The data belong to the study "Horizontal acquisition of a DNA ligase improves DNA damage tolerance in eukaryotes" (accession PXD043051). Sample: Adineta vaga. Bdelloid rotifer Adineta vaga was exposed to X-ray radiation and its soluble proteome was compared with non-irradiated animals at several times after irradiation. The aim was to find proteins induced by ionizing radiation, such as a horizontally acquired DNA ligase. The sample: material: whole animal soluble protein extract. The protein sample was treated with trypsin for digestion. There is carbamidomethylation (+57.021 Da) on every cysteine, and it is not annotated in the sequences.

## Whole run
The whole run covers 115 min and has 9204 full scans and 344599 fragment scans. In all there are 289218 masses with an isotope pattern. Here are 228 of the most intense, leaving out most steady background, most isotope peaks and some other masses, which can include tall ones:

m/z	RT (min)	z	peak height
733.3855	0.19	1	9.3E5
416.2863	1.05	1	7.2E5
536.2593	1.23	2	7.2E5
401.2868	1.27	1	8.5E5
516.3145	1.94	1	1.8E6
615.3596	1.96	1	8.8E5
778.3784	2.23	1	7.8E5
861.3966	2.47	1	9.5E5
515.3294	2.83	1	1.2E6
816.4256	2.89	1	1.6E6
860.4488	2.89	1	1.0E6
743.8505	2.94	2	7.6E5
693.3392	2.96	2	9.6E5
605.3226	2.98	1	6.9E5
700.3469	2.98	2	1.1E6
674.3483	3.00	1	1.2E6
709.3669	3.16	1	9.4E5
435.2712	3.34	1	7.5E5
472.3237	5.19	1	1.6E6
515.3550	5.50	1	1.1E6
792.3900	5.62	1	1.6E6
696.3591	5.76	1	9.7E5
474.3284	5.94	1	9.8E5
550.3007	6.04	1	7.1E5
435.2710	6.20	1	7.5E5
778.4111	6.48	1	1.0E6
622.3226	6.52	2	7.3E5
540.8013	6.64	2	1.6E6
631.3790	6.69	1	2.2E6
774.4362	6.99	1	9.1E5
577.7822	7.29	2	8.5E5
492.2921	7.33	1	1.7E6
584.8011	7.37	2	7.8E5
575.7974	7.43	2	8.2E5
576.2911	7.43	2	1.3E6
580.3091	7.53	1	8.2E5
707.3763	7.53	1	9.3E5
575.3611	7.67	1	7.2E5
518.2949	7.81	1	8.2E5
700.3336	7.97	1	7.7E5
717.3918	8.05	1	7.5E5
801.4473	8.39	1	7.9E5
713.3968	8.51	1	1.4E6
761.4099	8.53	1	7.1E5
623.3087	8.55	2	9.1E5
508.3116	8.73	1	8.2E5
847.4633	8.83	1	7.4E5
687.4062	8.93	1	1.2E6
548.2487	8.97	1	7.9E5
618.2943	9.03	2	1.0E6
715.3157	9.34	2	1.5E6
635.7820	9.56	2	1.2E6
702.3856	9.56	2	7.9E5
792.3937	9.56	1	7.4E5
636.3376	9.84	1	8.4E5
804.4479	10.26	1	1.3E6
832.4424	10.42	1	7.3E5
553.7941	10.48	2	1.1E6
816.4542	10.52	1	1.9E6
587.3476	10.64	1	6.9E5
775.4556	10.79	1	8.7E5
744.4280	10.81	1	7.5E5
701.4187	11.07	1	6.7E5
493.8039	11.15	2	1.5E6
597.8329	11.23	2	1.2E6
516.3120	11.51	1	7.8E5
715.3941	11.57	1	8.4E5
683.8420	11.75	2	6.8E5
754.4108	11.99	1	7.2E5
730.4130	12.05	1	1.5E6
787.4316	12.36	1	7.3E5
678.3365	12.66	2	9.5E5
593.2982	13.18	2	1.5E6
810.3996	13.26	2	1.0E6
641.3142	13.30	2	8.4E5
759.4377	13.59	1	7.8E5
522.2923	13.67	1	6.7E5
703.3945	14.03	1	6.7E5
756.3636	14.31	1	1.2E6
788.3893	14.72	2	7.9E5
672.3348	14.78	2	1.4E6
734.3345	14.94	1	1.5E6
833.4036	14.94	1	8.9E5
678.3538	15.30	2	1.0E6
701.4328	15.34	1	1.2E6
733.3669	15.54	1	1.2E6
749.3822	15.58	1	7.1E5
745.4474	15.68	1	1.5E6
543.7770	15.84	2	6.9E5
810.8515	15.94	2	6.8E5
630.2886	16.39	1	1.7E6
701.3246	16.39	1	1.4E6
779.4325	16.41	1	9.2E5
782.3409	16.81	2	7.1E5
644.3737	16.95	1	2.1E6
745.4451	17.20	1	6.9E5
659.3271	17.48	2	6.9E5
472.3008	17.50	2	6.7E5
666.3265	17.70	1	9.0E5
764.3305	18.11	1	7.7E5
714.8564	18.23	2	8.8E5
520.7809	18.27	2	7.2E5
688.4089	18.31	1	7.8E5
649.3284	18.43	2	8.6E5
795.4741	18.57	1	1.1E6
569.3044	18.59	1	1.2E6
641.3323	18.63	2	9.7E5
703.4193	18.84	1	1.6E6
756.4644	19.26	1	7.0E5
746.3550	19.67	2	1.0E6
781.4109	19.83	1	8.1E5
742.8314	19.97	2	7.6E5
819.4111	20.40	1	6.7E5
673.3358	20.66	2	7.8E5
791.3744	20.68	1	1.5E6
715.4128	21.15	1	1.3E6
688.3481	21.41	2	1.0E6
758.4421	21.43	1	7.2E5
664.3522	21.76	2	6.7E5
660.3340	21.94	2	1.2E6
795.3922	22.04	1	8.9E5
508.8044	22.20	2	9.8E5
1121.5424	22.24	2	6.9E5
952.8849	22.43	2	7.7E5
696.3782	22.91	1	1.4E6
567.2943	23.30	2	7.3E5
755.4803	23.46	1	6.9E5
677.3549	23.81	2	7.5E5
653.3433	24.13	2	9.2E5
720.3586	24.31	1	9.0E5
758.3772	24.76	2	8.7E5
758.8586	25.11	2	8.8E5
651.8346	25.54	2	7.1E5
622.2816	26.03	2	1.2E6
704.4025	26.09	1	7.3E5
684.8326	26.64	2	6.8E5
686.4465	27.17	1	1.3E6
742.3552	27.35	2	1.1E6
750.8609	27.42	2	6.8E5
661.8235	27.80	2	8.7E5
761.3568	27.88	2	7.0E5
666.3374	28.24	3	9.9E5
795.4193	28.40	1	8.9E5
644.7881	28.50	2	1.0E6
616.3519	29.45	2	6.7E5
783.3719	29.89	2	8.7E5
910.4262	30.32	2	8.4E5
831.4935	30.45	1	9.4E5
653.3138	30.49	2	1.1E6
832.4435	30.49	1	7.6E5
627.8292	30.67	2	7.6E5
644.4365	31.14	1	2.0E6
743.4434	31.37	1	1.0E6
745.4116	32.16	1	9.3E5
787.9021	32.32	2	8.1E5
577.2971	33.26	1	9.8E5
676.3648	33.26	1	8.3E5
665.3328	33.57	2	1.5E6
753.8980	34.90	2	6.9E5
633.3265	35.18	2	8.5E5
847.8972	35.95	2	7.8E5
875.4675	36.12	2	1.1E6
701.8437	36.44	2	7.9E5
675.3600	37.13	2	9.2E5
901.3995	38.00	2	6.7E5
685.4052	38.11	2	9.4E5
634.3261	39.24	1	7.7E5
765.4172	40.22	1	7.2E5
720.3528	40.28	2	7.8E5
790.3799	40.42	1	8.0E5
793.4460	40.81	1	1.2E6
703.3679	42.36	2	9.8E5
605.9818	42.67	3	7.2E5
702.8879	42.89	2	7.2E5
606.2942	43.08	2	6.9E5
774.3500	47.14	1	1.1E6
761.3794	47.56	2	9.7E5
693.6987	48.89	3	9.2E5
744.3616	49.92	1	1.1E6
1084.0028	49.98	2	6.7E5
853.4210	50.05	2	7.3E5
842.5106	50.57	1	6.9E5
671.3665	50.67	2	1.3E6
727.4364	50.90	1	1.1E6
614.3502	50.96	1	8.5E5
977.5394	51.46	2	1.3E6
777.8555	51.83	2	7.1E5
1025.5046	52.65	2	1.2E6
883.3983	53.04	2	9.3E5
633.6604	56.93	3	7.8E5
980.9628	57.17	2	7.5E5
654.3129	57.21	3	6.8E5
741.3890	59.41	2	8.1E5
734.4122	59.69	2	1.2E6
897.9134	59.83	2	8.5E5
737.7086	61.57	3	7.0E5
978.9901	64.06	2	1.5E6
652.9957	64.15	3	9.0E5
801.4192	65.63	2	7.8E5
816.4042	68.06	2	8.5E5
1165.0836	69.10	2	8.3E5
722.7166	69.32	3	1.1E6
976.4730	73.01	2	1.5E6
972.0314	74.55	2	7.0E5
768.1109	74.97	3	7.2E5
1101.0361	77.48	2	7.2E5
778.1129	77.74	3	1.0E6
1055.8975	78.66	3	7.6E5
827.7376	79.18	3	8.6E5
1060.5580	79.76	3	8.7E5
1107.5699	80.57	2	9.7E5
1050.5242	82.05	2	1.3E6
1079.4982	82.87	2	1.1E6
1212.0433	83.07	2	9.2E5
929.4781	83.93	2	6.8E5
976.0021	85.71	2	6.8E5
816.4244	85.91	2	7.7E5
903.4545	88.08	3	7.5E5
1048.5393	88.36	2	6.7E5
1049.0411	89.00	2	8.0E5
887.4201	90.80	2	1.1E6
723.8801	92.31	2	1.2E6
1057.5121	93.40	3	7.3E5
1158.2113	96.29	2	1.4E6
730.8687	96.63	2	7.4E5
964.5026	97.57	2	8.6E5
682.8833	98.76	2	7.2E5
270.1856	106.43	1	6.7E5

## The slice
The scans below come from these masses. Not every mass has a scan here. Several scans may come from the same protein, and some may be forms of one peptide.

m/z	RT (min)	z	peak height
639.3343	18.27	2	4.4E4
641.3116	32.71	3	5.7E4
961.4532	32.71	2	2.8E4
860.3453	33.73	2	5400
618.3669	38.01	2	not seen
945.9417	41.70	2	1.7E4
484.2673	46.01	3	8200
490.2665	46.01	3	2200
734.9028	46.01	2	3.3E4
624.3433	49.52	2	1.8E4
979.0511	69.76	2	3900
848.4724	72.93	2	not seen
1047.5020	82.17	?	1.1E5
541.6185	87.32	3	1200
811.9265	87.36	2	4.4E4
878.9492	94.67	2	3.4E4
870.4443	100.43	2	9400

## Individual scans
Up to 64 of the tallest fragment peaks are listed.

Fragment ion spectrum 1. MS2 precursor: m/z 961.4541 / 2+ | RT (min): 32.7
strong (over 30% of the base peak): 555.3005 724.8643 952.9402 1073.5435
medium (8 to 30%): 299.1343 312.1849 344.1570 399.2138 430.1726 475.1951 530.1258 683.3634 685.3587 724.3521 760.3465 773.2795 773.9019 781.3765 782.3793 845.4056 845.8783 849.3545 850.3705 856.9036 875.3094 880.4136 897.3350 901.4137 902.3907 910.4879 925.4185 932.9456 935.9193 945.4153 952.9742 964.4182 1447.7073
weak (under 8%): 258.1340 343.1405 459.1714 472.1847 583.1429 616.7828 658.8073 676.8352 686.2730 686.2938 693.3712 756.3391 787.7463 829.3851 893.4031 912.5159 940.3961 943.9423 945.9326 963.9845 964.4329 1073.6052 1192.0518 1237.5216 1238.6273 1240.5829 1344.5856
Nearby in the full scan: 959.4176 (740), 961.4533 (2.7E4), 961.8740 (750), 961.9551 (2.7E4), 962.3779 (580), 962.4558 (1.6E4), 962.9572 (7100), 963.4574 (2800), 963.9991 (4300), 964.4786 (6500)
Fragment matches:
  399.2138 y3
  555.3005 y5
  683.3634 y6
  910.4879 y8
  1073.5435 y9
  1447.7073 y12
  724.3521 y12++
  781.3765 y13++
  845.4056 y14++
  475.1951 b4
  686.2938 b6
  849.3545 b7
  343.1405 b3-H2O
  952.9402 parent-NH3++
  344.1570 internal-TQN
Best candidate: MTQNPNYYNLQGVSHR
Assignment confidence: high, 99%
Protein: U5 small nuclear ribonucleoprotein 200 kDa helicase (EDS130_LOCUS23231, A0A814TKL7, Adineta ricciae)

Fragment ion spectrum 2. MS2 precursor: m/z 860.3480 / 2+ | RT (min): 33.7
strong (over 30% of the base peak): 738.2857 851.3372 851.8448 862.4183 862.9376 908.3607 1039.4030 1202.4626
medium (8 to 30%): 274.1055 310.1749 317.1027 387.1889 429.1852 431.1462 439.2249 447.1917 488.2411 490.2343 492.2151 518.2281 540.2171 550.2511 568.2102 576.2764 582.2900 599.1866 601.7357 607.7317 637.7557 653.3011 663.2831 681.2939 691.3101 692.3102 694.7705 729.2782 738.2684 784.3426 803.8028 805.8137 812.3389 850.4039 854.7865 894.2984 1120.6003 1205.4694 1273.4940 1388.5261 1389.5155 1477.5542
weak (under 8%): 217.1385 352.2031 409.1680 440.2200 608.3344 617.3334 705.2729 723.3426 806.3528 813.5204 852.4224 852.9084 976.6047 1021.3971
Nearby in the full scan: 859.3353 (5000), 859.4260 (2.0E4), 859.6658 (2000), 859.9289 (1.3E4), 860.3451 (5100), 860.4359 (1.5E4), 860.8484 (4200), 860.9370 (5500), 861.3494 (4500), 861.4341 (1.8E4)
Fragment matches:
  310.1749 y2
  439.2249 y3
  576.2764 y4
  691.3101 y5
  851.3372 y6
  908.3607 y7
  1039.4030 y8
  1202.4626 y9
  601.7357 y9++
  1273.4940 y10
  1388.5261 y11
  694.7705 y11++
  738.2857 y12++
  803.8028 y13++
  447.1917 b4
  518.2281 b5
  681.2939 b6
  812.3389 b7
  1021.3971 y8-H2O
  729.2782 y12-H2O++
  429.1852 b4-H2O
  663.2831 b6-H2O
  217.1385 a2
  490.2343 a5
  653.3011 a6
  784.3426 a7
  851.8448 parent-NH3++
  274.1055 internal-SDA
Best candidate: LMSDAYMGCDHEYK
Assignment confidence: high, 99%
Protein: U5 small nuclear ribonucleoprotein 200 kDa helicase (EDS130_LOCUS23231, A0A814TKL7, Adineta ricciae)

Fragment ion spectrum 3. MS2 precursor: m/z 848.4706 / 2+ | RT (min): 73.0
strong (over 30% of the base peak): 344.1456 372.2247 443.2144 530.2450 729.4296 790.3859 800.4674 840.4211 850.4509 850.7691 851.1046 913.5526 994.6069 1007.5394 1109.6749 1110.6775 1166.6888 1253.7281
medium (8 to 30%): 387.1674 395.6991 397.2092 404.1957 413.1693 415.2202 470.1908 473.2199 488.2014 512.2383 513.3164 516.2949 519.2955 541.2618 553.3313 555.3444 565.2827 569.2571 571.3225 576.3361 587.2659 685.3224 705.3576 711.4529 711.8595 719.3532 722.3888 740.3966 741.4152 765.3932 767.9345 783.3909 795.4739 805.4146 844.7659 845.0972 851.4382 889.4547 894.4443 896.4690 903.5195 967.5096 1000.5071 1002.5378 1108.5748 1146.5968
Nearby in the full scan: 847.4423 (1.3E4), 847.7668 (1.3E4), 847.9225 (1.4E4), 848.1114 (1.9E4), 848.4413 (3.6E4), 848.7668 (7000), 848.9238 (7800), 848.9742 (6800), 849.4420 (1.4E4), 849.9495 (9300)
Fragment matches:
  372.2247 y3
  519.2955 y4
  729.4296 y6
  800.4674 y7
  913.5526 y8
  1109.6749 y10
  555.3444 y10++
  1166.6888 y11
  1253.7281 y12
  741.4152 y14++
  344.1456 b3
  443.2144 b4
  530.2450 b5
  587.2659 b6
  783.3909 b8
  896.4690 b9
  967.5096 b10
  512.2383 b5-H2O
  569.2571 b6-H2O
  415.2202 a4
  1110.6775 y10 iso1
Best candidate: VDEVSGPVIAPLFPQK
Assignment confidence: high, 99%
Protein: U5 small nuclear ribonucleoprotein 200 kDa helicase (EDS130_LOCUS23231, A0A814TKL7, Adineta ricciae)

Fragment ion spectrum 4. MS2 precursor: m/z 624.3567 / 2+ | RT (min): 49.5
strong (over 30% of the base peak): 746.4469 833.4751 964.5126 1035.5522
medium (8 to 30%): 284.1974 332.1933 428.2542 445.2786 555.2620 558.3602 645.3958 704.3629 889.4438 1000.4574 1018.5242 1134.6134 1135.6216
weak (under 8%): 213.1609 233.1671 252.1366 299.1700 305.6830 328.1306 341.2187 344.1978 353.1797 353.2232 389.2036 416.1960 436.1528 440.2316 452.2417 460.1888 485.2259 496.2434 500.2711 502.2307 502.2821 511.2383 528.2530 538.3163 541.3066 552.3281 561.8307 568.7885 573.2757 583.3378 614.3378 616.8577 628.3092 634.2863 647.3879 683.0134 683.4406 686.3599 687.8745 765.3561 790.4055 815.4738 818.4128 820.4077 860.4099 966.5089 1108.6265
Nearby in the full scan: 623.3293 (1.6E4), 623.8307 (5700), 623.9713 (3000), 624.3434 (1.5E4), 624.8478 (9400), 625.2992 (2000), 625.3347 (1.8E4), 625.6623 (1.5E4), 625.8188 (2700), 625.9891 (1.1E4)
Fragment matches:
  332.1933 y3
  445.2786 y4
  558.3602 y5
  645.3958 y6
  746.4469 y7
  833.4751 y8
  964.5126 y9
  1035.5522 y10
  1134.6134 y11
  213.1609 b2
  284.1974 b3
  428.2542 y4-NH3
  815.4738 y8-H2O
  1018.5242 y10-NH3
  299.1700 internal-LNA
  341.2187 internal-ILN
  389.2036 internal-STSI
Best candidate: IVAMSTSILNAK
Assignment confidence: high, 99%
Protein: U5 small nuclear ribonucleoprotein 200 kDa helicase (EDS130_LOCUS23231, A0A814TKL7, Adineta ricciae)

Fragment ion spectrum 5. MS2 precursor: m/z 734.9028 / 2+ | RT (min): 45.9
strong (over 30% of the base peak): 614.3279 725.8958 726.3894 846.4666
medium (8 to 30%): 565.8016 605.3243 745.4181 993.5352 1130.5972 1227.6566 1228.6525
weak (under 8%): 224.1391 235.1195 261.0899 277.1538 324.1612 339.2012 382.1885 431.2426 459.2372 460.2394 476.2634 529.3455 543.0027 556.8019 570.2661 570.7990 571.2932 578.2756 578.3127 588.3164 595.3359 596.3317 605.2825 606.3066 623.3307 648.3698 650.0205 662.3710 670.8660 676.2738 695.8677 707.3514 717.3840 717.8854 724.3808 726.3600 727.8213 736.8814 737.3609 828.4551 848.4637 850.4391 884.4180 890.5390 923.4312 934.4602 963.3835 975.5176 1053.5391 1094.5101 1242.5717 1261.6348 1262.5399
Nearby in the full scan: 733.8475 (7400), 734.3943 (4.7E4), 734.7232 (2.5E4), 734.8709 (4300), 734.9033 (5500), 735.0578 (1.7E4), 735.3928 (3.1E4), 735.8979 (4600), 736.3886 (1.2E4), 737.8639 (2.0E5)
Fragment matches:
  529.3455 y4
  745.4181 y6
  846.4666 y7
  993.5352 y8
  1130.5972 y9
  565.8016 y9++
  1227.6566 y10
  614.3279 y10++
  670.8660 y11++
  339.2012 b3
  476.2634 b4
  623.3307 b5
  724.3808 b6
  1053.5391 b9
  828.4551 y7-H2O
  975.5176 y8-H2O
  556.8019 y9-H2O++
  224.1391 b2-H2O
  459.2372 b4-NH3
  605.3243 b5-H2O
  606.3066 b5-NH3
  707.3514 b6-NH3
  923.4312 b8-NH3
  595.3359 a5
  725.8958 parent-H2O++
  726.3894 parent-NH3++
  235.1195 internal-PH
  382.1885 internal-PHF
  570.2661 internal-PHFTS
  1228.6525 y10 iso1
Best candidate: QLPHFTSEIIQR
Assignment confidence: high, 99%
Protein: U5 small nuclear ribonucleoprotein 200 kDa helicase (EDS130_LOCUS23231, A0A814TKL7, Adineta ricciae)

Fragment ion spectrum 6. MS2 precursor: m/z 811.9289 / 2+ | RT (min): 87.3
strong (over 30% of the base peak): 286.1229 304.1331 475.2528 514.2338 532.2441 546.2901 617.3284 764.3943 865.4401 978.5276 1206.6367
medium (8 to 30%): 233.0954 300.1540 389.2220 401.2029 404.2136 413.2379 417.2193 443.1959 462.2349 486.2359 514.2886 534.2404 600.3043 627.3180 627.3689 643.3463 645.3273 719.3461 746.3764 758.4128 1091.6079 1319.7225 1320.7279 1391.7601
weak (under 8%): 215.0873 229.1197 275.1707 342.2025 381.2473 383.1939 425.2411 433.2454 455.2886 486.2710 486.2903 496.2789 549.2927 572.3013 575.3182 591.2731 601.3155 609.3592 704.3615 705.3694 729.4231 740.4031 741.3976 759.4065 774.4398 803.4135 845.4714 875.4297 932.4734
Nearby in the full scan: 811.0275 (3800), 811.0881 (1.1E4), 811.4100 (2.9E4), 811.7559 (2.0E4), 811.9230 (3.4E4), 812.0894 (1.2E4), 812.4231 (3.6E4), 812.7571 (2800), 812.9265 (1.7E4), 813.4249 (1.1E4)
Fragment matches:
  275.1707 y2
  404.2136 y3
  475.2528 y4
  546.2901 y5
  617.3284 y6
  764.3943 y7
  865.4401 y8
  978.5276 y9
  1091.6079 y10
  1206.6367 y11
  1319.7225 y12
  233.0954 b2
  304.1331 b3
  417.2193 b4
  532.2441 b5
  645.3273 b6
  758.4128 b7
  600.3043 y6-NH3
  746.3764 y7-H2O
  215.0873 b2-H2O
  286.1229 b3-H2O
  514.2338 b5-H2O
  627.3180 b6-H2O
  740.4031 b7-H2O
  389.2220 a4
  803.4135 parent-NH3++
  229.1197 internal-ID
  300.1540 internal-AID
  342.2025 internal-IDI
  401.2029 internal-TAID
  413.2379 internal-AIDI
  433.2454 internal-LTFA
  455.2886 internal-IDIL
  1320.7279 y12 iso1
Best candidate: MTAIDILTFAAAEQK
Assignment confidence: high, 99%
Protein: U5 small nuclear ribonucleoprotein 200 kDa helicase (EDS130_LOCUS23231, A0A814TKL7, Adineta ricciae)

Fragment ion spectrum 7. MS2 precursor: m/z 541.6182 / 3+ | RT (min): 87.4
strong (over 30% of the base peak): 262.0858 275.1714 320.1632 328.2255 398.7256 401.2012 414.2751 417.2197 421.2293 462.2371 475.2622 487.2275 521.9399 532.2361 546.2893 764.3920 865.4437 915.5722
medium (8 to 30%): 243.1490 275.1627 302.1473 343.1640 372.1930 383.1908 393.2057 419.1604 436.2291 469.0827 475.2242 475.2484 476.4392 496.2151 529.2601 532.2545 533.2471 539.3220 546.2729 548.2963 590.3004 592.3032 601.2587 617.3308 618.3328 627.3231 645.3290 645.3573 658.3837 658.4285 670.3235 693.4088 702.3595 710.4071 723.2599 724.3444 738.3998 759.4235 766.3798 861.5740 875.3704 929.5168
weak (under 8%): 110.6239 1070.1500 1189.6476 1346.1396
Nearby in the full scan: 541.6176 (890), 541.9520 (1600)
The same neutral mass as scan 6, in a different charge state and at about the same time. Shared peaks include scan 6's b5, b6, y2, y4, y5, y6, y7 and y8.
Fragment matches:
  275.1714 y2
  475.2484 y4
  546.2893 y5
  617.3308 y6
  764.3920 y7
  865.4437 y8
  417.2197 b4
  532.2361 b5
  645.3290 b6
  529.2601 y5-NH3
  627.3231 b6-H2O
  320.1632 internal-TFA
  328.2255 internal-ILT
  343.1640 internal-AAAE
  401.2012 internal-TAID
Best candidate: MTAIDILTFAAAEQK
Assignment confidence: high, 99%
Protein: U5 small nuclear ribonucleoprotein 200 kDa helicase (EDS130_LOCUS23231, A0A814TKL7, Adineta ricciae)

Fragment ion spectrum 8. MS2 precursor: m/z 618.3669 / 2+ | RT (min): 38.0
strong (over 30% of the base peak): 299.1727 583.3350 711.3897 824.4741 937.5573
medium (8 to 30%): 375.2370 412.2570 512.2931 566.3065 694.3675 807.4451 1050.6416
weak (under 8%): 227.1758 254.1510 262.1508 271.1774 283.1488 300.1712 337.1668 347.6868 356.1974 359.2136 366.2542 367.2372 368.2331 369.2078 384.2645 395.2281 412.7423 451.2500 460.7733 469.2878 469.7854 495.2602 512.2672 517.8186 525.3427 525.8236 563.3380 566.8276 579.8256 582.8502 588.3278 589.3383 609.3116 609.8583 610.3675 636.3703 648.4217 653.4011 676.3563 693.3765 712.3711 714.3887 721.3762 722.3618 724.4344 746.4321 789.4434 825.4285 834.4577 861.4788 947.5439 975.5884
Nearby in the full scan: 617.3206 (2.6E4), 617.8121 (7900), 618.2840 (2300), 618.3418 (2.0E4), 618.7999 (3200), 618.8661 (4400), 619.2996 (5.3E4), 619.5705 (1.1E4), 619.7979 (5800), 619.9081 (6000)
Fragment matches:
  262.1508 y2
  375.2370 y3
  512.2931 y4
  583.3350 y5
  711.3897 y6
  356.1974 y6++
  824.4741 y7
  412.7423 y7++
  937.5573 y8
  469.2878 y8++
  1050.6416 y9
  525.8236 y9++
  582.8502 y10++
  299.1727 b3
  412.2570 b4
  525.3427 b5
  653.4011 b6
  724.4344 b7
  861.4788 b8
  495.2602 y4-NH3
  566.3065 y5-NH3
  693.3765 y6-H2O
  694.3675 y6-NH3
  347.6868 y6-NH3++
  807.4451 y7-NH3
  460.7733 y8-NH3++
  395.2281 b4-NH3
  636.3703 b6-NH3
  271.1774 a3
  609.8583 parent-NH3++
  227.1758 internal-LL
Best candidate: ANLLLQAHLSR
Assignment confidence: high, 99%
Protein: U5 small nuclear ribonucleoprotein 200 kDa helicase (EDS130_LOCUS23231, A0A814TKL7, Adineta ricciae)

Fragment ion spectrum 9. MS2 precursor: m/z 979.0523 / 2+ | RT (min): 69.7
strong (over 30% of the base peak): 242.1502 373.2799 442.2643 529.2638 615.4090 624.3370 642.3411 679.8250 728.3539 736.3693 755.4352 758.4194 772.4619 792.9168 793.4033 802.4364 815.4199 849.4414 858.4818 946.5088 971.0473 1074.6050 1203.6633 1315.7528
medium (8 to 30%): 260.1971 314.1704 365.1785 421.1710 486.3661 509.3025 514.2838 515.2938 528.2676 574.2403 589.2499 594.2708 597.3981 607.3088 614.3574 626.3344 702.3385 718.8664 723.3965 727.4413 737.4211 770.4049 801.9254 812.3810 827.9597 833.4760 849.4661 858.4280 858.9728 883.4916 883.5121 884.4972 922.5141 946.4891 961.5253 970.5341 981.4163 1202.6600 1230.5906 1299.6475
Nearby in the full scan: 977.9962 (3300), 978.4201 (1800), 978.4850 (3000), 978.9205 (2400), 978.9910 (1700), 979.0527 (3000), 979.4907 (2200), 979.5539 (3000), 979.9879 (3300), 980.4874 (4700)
Fragment matches:
  260.1971 y2
  373.2799 y3
  486.3661 y4
  615.4090 y5
  946.5088 y8
  1074.6050 y9
  1202.6600 y10
  1315.7528 y11
  758.4194 y13++
  801.9254 y14++
  858.4818 y15++
  922.5141 y16++
  242.1502 b2
  442.2643 b4
  642.3411 b6
  755.4352 b7
  883.4916 b8
  736.3693 b13++
  792.9168 b14++
  849.4414 b15++
  597.3981 y5-H2O
  849.4661 y15-H2O++
  624.3370 b6-H2O
  737.4211 b7-H2O
  727.4413 a7
  970.5341 parent-NH3++
  314.1704 internal-AEL
Best candidate: IQLSAELQKDTDEILIK
Assignment confidence: high, 99%
Protein: U5 small nuclear ribonucleoprotein 200 kDa helicase (EDS130_LOCUS23231, A0A814TKL7, Adineta ricciae)

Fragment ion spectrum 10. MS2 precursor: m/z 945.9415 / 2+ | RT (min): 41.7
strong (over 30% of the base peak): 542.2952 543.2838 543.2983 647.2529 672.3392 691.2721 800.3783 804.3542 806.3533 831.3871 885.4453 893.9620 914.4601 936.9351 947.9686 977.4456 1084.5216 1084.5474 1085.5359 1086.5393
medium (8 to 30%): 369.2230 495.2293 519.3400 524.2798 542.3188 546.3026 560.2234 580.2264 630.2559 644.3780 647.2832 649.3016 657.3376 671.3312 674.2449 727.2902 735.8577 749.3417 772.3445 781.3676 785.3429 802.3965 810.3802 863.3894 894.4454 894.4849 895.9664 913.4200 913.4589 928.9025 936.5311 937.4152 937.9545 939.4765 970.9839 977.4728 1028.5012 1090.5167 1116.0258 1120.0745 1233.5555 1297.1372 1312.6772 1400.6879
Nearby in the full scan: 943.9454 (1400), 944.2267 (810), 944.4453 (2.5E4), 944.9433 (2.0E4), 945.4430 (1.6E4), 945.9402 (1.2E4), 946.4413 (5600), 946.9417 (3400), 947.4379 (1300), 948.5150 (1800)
Fragment matches: -
Best candidate: unknown

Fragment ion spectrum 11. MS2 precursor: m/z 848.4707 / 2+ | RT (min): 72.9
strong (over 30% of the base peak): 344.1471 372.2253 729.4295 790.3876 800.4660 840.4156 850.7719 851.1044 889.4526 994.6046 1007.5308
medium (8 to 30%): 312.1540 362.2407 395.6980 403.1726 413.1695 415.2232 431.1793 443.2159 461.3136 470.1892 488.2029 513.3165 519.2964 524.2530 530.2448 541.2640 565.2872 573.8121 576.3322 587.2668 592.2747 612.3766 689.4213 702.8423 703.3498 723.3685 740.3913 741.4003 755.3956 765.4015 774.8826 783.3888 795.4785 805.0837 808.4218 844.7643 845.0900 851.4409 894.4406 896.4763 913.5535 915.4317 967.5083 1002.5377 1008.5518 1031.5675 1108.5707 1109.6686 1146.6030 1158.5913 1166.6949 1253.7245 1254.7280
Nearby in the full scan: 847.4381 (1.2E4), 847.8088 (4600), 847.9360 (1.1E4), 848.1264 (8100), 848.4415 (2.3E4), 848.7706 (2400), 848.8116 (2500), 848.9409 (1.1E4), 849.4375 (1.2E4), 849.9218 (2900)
The same precursor as scan 3 and at about the same time. The peaks in common include that scan's y3, y4, y6, y7, y8, y10, y11 and y12.
Fragment matches:
  372.2253 y3
  519.2964 y4
  729.4295 y6
  800.4660 y7
  913.5535 y8
  1109.6686 y10
  1166.6949 y11
  1253.7245 y12
  344.1471 b3
  443.2159 b4
  530.2448 b5
  587.2668 b6
  783.3888 b8
  896.4763 b9
  967.5083 b10
  755.3956 a8
  431.1793 internal-DEVS
  1254.7280 y12 iso1
Best candidate: VDEVSGPVIAPLFPQK
Assignment confidence: high, 99%
Protein: U5 small nuclear ribonucleoprotein 200 kDa helicase (EDS130_LOCUS23231, A0A814TKL7, Adineta ricciae)

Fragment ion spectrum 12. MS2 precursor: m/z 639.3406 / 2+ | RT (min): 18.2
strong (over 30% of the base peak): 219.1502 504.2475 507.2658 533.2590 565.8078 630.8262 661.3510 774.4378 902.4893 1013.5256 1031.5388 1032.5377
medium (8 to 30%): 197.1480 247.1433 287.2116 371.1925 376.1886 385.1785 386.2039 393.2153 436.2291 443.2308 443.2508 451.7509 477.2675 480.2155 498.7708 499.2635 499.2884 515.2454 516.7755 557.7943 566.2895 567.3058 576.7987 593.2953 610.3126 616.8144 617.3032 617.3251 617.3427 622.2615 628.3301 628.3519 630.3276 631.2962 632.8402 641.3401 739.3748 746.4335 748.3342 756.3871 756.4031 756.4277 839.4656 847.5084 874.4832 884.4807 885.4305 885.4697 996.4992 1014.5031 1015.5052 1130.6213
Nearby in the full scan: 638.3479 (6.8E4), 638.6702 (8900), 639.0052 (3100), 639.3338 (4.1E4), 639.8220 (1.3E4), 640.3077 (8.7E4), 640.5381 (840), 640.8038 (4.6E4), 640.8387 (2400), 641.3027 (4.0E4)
Fragment matches: -
Best candidate: no peptide assigned

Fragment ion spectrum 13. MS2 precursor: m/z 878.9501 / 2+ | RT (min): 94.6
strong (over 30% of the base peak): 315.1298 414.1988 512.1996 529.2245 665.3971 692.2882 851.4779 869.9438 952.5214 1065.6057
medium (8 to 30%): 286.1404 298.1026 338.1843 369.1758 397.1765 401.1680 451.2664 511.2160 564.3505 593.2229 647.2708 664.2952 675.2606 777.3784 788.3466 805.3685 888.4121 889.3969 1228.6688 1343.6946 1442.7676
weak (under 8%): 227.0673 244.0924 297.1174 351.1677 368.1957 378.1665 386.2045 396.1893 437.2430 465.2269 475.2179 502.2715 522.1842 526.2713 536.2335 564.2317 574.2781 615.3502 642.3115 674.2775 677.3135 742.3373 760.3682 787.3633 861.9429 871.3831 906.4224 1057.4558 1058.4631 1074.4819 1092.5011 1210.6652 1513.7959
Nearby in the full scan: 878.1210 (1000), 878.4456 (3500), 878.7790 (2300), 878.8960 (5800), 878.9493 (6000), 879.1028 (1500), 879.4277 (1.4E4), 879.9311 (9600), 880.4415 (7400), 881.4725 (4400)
Fragment matches:
  338.1843 y2
  451.2664 y3
  564.3505 y4
  665.3971 y5
  851.4779 y6
  952.5214 y7
  1065.6057 y8
  1228.6688 y9
  1343.6946 y10
  1442.7676 y11
  1513.7959 y12
  244.0924 b2
  315.1298 b3
  414.1988 b4
  529.2245 b5
  692.2882 b6
  805.3685 b7
  906.4224 b8
  1092.5011 b9
  1210.6652 y9-H2O
  227.0673 b2-NH3
  297.1174 b3-H2O
  298.1026 b3-NH3
  396.1893 b4-H2O
  397.1765 b4-NH3
  511.2160 b5-H2O
  512.1996 b5-NH3
  674.2775 b6-H2O
  675.2606 b6-NH3
  787.3633 b7-H2O
  788.3466 b7-NH3
  888.4121 b8-H2O
  889.3969 b8-NH3
  1074.4819 b9-H2O
  386.2045 a4
  664.2952 a6
  777.3784 a7
  869.9438 parent-H2O++
  286.1404 internal-DAV
  378.1665 internal-VDY
  401.1680 internal-DAVD
Best candidate: QDAVDYLTWTLLYR
Assignment confidence: high, 99%
Protein: U5 small nuclear ribonucleoprotein 200 kDa helicase (EDS130_LOCUS23231, A0A814TKL7, Adineta ricciae)

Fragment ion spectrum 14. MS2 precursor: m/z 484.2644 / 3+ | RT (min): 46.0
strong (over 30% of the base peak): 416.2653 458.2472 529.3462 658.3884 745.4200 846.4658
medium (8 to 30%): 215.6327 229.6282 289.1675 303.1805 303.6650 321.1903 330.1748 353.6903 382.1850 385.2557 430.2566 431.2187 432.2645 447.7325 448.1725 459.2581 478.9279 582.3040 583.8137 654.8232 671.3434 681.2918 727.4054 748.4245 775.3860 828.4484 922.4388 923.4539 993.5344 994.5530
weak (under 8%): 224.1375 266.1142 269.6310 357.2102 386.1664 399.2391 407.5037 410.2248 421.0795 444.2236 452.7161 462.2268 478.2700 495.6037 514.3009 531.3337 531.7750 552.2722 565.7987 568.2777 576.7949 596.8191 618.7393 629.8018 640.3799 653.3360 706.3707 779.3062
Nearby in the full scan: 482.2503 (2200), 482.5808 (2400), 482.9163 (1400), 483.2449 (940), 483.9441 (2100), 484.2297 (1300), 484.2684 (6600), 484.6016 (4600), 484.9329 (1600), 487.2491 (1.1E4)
Fragment matches: -
Best candidate: no confident match

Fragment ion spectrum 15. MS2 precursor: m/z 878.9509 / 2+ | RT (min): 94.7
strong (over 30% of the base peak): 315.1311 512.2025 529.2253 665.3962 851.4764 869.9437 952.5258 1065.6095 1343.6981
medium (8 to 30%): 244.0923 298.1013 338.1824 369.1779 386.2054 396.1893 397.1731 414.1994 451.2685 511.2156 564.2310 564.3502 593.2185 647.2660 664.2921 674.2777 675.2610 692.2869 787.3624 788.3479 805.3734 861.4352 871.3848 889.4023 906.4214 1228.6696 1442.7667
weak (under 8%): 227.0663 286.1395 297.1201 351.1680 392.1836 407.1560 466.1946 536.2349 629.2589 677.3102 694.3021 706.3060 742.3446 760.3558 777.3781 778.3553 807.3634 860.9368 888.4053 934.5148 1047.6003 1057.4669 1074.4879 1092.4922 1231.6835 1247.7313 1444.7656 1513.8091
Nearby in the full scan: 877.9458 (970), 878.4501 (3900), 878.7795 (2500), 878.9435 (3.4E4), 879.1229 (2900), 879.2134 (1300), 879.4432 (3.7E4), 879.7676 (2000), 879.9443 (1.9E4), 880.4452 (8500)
The same precursor as scan 13 and at about the same time. Shared peaks include that scan's y5, y6, y7, y8, y9, y10, y11 and y12.
Fragment matches:
  338.1824 y2
  451.2685 y3
  564.3502 y4
  665.3962 y5
  851.4764 y6
  952.5258 y7
  1065.6095 y8
  1228.6696 y9
  1343.6981 y10
  1442.7667 y11
  1513.8091 y12
  244.0923 b2
  315.1311 b3
  414.1994 b4
  529.2253 b5
  692.2869 b6
  805.3734 b7
  906.4214 b8
  1092.4922 b9
  934.5148 y7-H2O
  1047.6003 y8-H2O
  227.0663 b2-NH3
  297.1201 b3-H2O
  298.1013 b3-NH3
  396.1893 b4-H2O
  397.1731 b4-NH3
  511.2156 b5-H2O
  512.2025 b5-NH3
  674.2777 b6-H2O
  675.2610 b6-NH3
  787.3624 b7-H2O
  788.3479 b7-NH3
  888.4053 b8-H2O
  889.4023 b8-NH3
  1074.4879 b9-H2O
  386.2054 a4
  664.2921 a6
  777.3781 a7
  869.9437 parent-H2O++
  286.1395 internal-DAV
  392.1836 internal-DYL
Best candidate: QDAVDYLTWTLLYR
Assignment confidence: high, 99%
Protein: U5 small nuclear ribonucleoprotein 200 kDa helicase (EDS130_LOCUS23231, A0A814TKL7, Adineta ricciae)

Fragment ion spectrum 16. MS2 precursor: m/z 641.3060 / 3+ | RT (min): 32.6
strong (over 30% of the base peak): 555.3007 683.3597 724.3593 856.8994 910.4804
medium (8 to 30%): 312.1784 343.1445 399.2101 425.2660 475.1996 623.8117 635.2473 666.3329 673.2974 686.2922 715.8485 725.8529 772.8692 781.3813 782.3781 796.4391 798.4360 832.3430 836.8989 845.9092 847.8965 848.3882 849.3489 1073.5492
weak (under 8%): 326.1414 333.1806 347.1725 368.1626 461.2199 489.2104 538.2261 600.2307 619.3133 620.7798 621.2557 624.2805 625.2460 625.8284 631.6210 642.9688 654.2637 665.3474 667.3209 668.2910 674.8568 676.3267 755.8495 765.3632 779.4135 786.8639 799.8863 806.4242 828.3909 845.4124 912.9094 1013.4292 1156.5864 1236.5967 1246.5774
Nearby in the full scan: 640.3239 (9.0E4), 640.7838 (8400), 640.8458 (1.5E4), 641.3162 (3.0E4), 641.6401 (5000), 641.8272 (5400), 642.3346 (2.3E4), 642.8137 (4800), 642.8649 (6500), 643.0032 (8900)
Same neutral mass as scan 1, at another charge and at about the same time. Recurring here: that scan's y3, y5, y6, y8, y9, y12++, y13++ and y14++.
Fragment matches:
  312.1784 y2
  399.2101 y3
  555.3007 y5
  683.3597 y6
  796.4391 y7
  910.4804 y8
  1073.5492 y9
  724.3593 y12++
  781.3813 y13++
  845.4124 y14++
  475.1996 b4
  686.2922 b6
  849.3489 b7
  665.3474 y6-H2O
  666.3329 y6-NH3
  333.1806 y6-H2O++
  779.4135 y7-NH3
  667.3209 y11-NH3++
  715.8485 y12-NH3++
  772.8692 y13-NH3++
  836.8989 y14-NH3++
  343.1445 b3-H2O
  668.2910 b6-H2O
  489.2104 internal-NPNY
  538.2261 internal-PNYY
  845.9092 y14++ iso1
Best candidate: MTQNPNYYNLQGVSHR
Assignment confidence: high, 99%
Protein: U5 small nuclear ribonucleoprotein 200 kDa helicase (EDS130_LOCUS23231, A0A814TKL7, Adineta ricciae)

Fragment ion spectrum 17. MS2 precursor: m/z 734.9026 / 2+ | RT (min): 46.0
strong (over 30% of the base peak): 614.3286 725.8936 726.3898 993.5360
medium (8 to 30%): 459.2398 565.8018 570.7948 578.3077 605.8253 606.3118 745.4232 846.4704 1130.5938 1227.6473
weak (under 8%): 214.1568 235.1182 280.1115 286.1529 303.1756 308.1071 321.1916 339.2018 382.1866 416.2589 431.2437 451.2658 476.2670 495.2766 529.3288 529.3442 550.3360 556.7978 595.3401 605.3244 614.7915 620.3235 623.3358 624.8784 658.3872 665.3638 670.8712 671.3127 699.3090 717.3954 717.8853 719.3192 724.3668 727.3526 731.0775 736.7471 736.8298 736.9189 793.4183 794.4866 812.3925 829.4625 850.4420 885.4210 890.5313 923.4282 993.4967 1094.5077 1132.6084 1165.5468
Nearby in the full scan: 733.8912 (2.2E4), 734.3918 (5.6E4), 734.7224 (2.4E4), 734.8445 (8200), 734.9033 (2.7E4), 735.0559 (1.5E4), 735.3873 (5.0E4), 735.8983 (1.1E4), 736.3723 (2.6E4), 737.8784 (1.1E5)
The same precursor as scan 5 and at about the same time. Shared peaks include that scan's y6, y7, y8, y9, y9++, y10, y10++ and y11++.
Fragment matches:
  303.1756 y2
  416.2589 y3
  529.3442 y4
  658.3872 y5
  745.4232 y6
  846.4704 y7
  993.5360 y8
  1130.5938 y9
  565.8018 y9++
  1227.6473 y10
  614.3286 y10++
  670.8712 y11++
  339.2018 b3
  476.2670 b4
  623.3358 b5
  724.3668 b6
  286.1529 y2-NH3
  556.7978 y9-H2O++
  321.1916 b3-H2O
  459.2398 b4-NH3
  605.3244 b5-H2O
  606.3118 b5-NH3
  923.4282 b8-NH3
  214.1568 a2
  725.8936 parent-H2O++
  726.3898 parent-NH3++
  235.1182 internal-PH
  382.1866 internal-PHF
  699.3090 internal-PHFTSE
Best candidate: QLPHFTSEIIQR
Assignment confidence: high, 99%
Protein: U5 small nuclear ribonucleoprotein 200 kDa helicase (EDS130_LOCUS23231, A0A814TKL7, Adineta ricciae)

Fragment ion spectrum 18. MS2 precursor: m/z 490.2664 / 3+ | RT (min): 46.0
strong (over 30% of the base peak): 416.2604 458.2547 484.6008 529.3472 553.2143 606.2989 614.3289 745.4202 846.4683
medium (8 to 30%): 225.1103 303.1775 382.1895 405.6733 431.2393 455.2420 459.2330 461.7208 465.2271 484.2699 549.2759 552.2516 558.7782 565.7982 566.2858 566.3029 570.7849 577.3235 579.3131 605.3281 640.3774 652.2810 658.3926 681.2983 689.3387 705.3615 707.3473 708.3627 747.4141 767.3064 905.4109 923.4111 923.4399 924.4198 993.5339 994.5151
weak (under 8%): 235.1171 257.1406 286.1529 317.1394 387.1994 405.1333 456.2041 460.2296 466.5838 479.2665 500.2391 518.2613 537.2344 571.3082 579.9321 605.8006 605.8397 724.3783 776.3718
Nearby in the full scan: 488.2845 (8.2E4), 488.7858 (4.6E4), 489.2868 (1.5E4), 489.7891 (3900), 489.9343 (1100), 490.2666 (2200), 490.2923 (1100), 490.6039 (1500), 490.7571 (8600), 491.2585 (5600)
The same neutral mass as scan 17, at another charge and at about the same time. Recurring here: that scan's y3, y4, y5, y6, y7, y8, y9++ and y10++.
Fragment matches:
  303.1775 y2
  416.2604 y3
  529.3472 y4
  658.3926 y5
  745.4202 y6
  846.4683 y7
  993.5339 y8
  565.7982 y9++
  614.3289 y10++
  724.3783 b6
  286.1529 y2-NH3
  640.3774 y5-H2O
  458.2547 b4-H2O
  459.2330 b4-NH3
  605.3281 b5-H2O
  606.2989 b5-NH3
  707.3473 b6-NH3
  923.4399 b8-NH3
  461.7208 b8-H2O++
  518.2613 b9-H2O++
  484.2699 parent-H2O+++
  484.6008 parent-NH3+++
  235.1171 internal-PH
  382.1895 internal-PHF
Best candidate: QLPHFTSEIIQR
Assignment confidence: high, 99%
Protein: U5 small nuclear ribonucleoprotein 200 kDa helicase (EDS130_LOCUS23231, A0A814TKL7, Adineta ricciae)

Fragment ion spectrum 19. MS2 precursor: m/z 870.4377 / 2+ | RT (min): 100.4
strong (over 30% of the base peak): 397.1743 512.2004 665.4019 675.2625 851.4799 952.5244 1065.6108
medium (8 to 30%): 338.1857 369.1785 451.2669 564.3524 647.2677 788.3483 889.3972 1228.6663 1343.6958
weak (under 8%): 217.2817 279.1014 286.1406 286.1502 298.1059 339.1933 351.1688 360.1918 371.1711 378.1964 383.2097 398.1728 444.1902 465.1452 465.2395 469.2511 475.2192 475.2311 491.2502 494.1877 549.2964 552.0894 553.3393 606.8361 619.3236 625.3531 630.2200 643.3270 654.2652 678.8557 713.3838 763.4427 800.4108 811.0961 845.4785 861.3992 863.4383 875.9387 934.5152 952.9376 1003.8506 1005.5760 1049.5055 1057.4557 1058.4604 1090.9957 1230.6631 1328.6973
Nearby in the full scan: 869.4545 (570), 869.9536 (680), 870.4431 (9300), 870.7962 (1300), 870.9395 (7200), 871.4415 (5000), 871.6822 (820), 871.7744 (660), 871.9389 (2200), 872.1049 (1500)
Against scan 13, this peptide measures about 17.02 Da lighter. Shared peaks include scan 13's y3, y4, y5, y6, y7, y8, y9 and y10. Moved by the same mass: that scan's b3 to 298.1059, b4 to 397.1743, b5 to 512.2004, b6 to 675.2625, b7 to 788.3483.
Fragment matches:
  338.1857 y2
  451.2669 y3
  564.3524 y4
  665.4019 y5
  851.4799 y6
  952.5244 y7
  1065.6108 y8
  1228.6663 y9
  1343.6958 y10
  298.1059 b3
  397.1743 b4
  512.2004 b5
  675.2625 b6
  788.3483 b7
  889.3972 b8
  934.5152 y7-H2O
  713.3838 y11-NH3++
  494.1877 b5-H2O
  1057.4557 b9-H2O
  1058.4604 b9-NH3
  369.1785 a4
  647.2677 a6
  861.3992 a8
  286.1406 internal-DAV
  491.2502 internal-VDYL
Best candidate: [-17.0265]-QDAVDYLTWTLLYR
Assignment confidence: high, 99%
Protein: U5 small nuclear ribonucleoprotein 200 kDa helicase (EDS130_LOCUS23231, A0A814TKL7, Adineta ricciae)

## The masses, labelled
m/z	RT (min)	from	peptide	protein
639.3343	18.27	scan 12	unknown	-
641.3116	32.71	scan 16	MTQNPNYYNLQGVSHR	U5 small nuclear ribonucleoprotein 200 kDa helicase (A0A814TKL7)
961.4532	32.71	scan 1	MTQNPNYYNLQGVSHR	U5 small nuclear ribonucleoprotein 200 kDa helicase (A0A814TKL7)
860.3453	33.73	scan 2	LMSDAYMGCDHEYK	U5 small nuclear ribonucleoprotein 200 kDa helicase (A0A814TKL7)
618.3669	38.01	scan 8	ANLLLQAHLSR	U5 small nuclear ribonucleoprotein 200 kDa helicase (A0A814TKL7)
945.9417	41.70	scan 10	unknown	-
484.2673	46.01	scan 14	unknown	-
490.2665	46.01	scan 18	QLPHFTSEIIQR	U5 small nuclear ribonucleoprotein 200 kDa helicase (A0A814TKL7)
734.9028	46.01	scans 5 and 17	QLPHFTSEIIQR	U5 small nuclear ribonucleoprotein 200 kDa helicase (A0A814TKL7)
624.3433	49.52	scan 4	IVAMSTSILNAK	U5 small nuclear ribonucleoprotein 200 kDa helicase (A0A814TKL7)
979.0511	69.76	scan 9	IQLSAELQKDTDEILIK	U5 small nuclear ribonucleoprotein 200 kDa helicase (A0A814TKL7)
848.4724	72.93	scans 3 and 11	VDEVSGPVIAPLFPQK	U5 small nuclear ribonucleoprotein 200 kDa helicase (A0A814TKL7)
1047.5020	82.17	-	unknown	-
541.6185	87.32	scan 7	MTAIDILTFAAAEQK	U5 small nuclear ribonucleoprotein 200 kDa helicase (A0A814TKL7)
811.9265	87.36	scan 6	MTAIDILTFAAAEQK	U5 small nuclear ribonucleoprotein 200 kDa helicase (A0A814TKL7)
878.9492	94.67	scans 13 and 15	QDAVDYLTWTLLYR	U5 small nuclear ribonucleoprotein 200 kDa helicase (A0A814TKL7)
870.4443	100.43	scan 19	[-17.0265]-QDAVDYLTWTLLYR	U5 small nuclear ribonucleoprotein 200 kDa helicase (A0A814TKL7)

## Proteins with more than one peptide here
- Scans 1, 2, 3, 4, 5, 6, 7, 8, 9, 11, 13, 15, 16, 17, 18 and 19: 9 peptides of U5 small nuclear ribonucleoprotein 200 kDa helicase (EDS130_LOCUS23231, A0A814TKL7, Adineta ricciae). These scans cover residues 1491-1502, 1575-1589, 1753-1766, 1768-1783, 1895-1922, 1966-1977, 2048-2063 and 2112-2125 of its 2141 residues.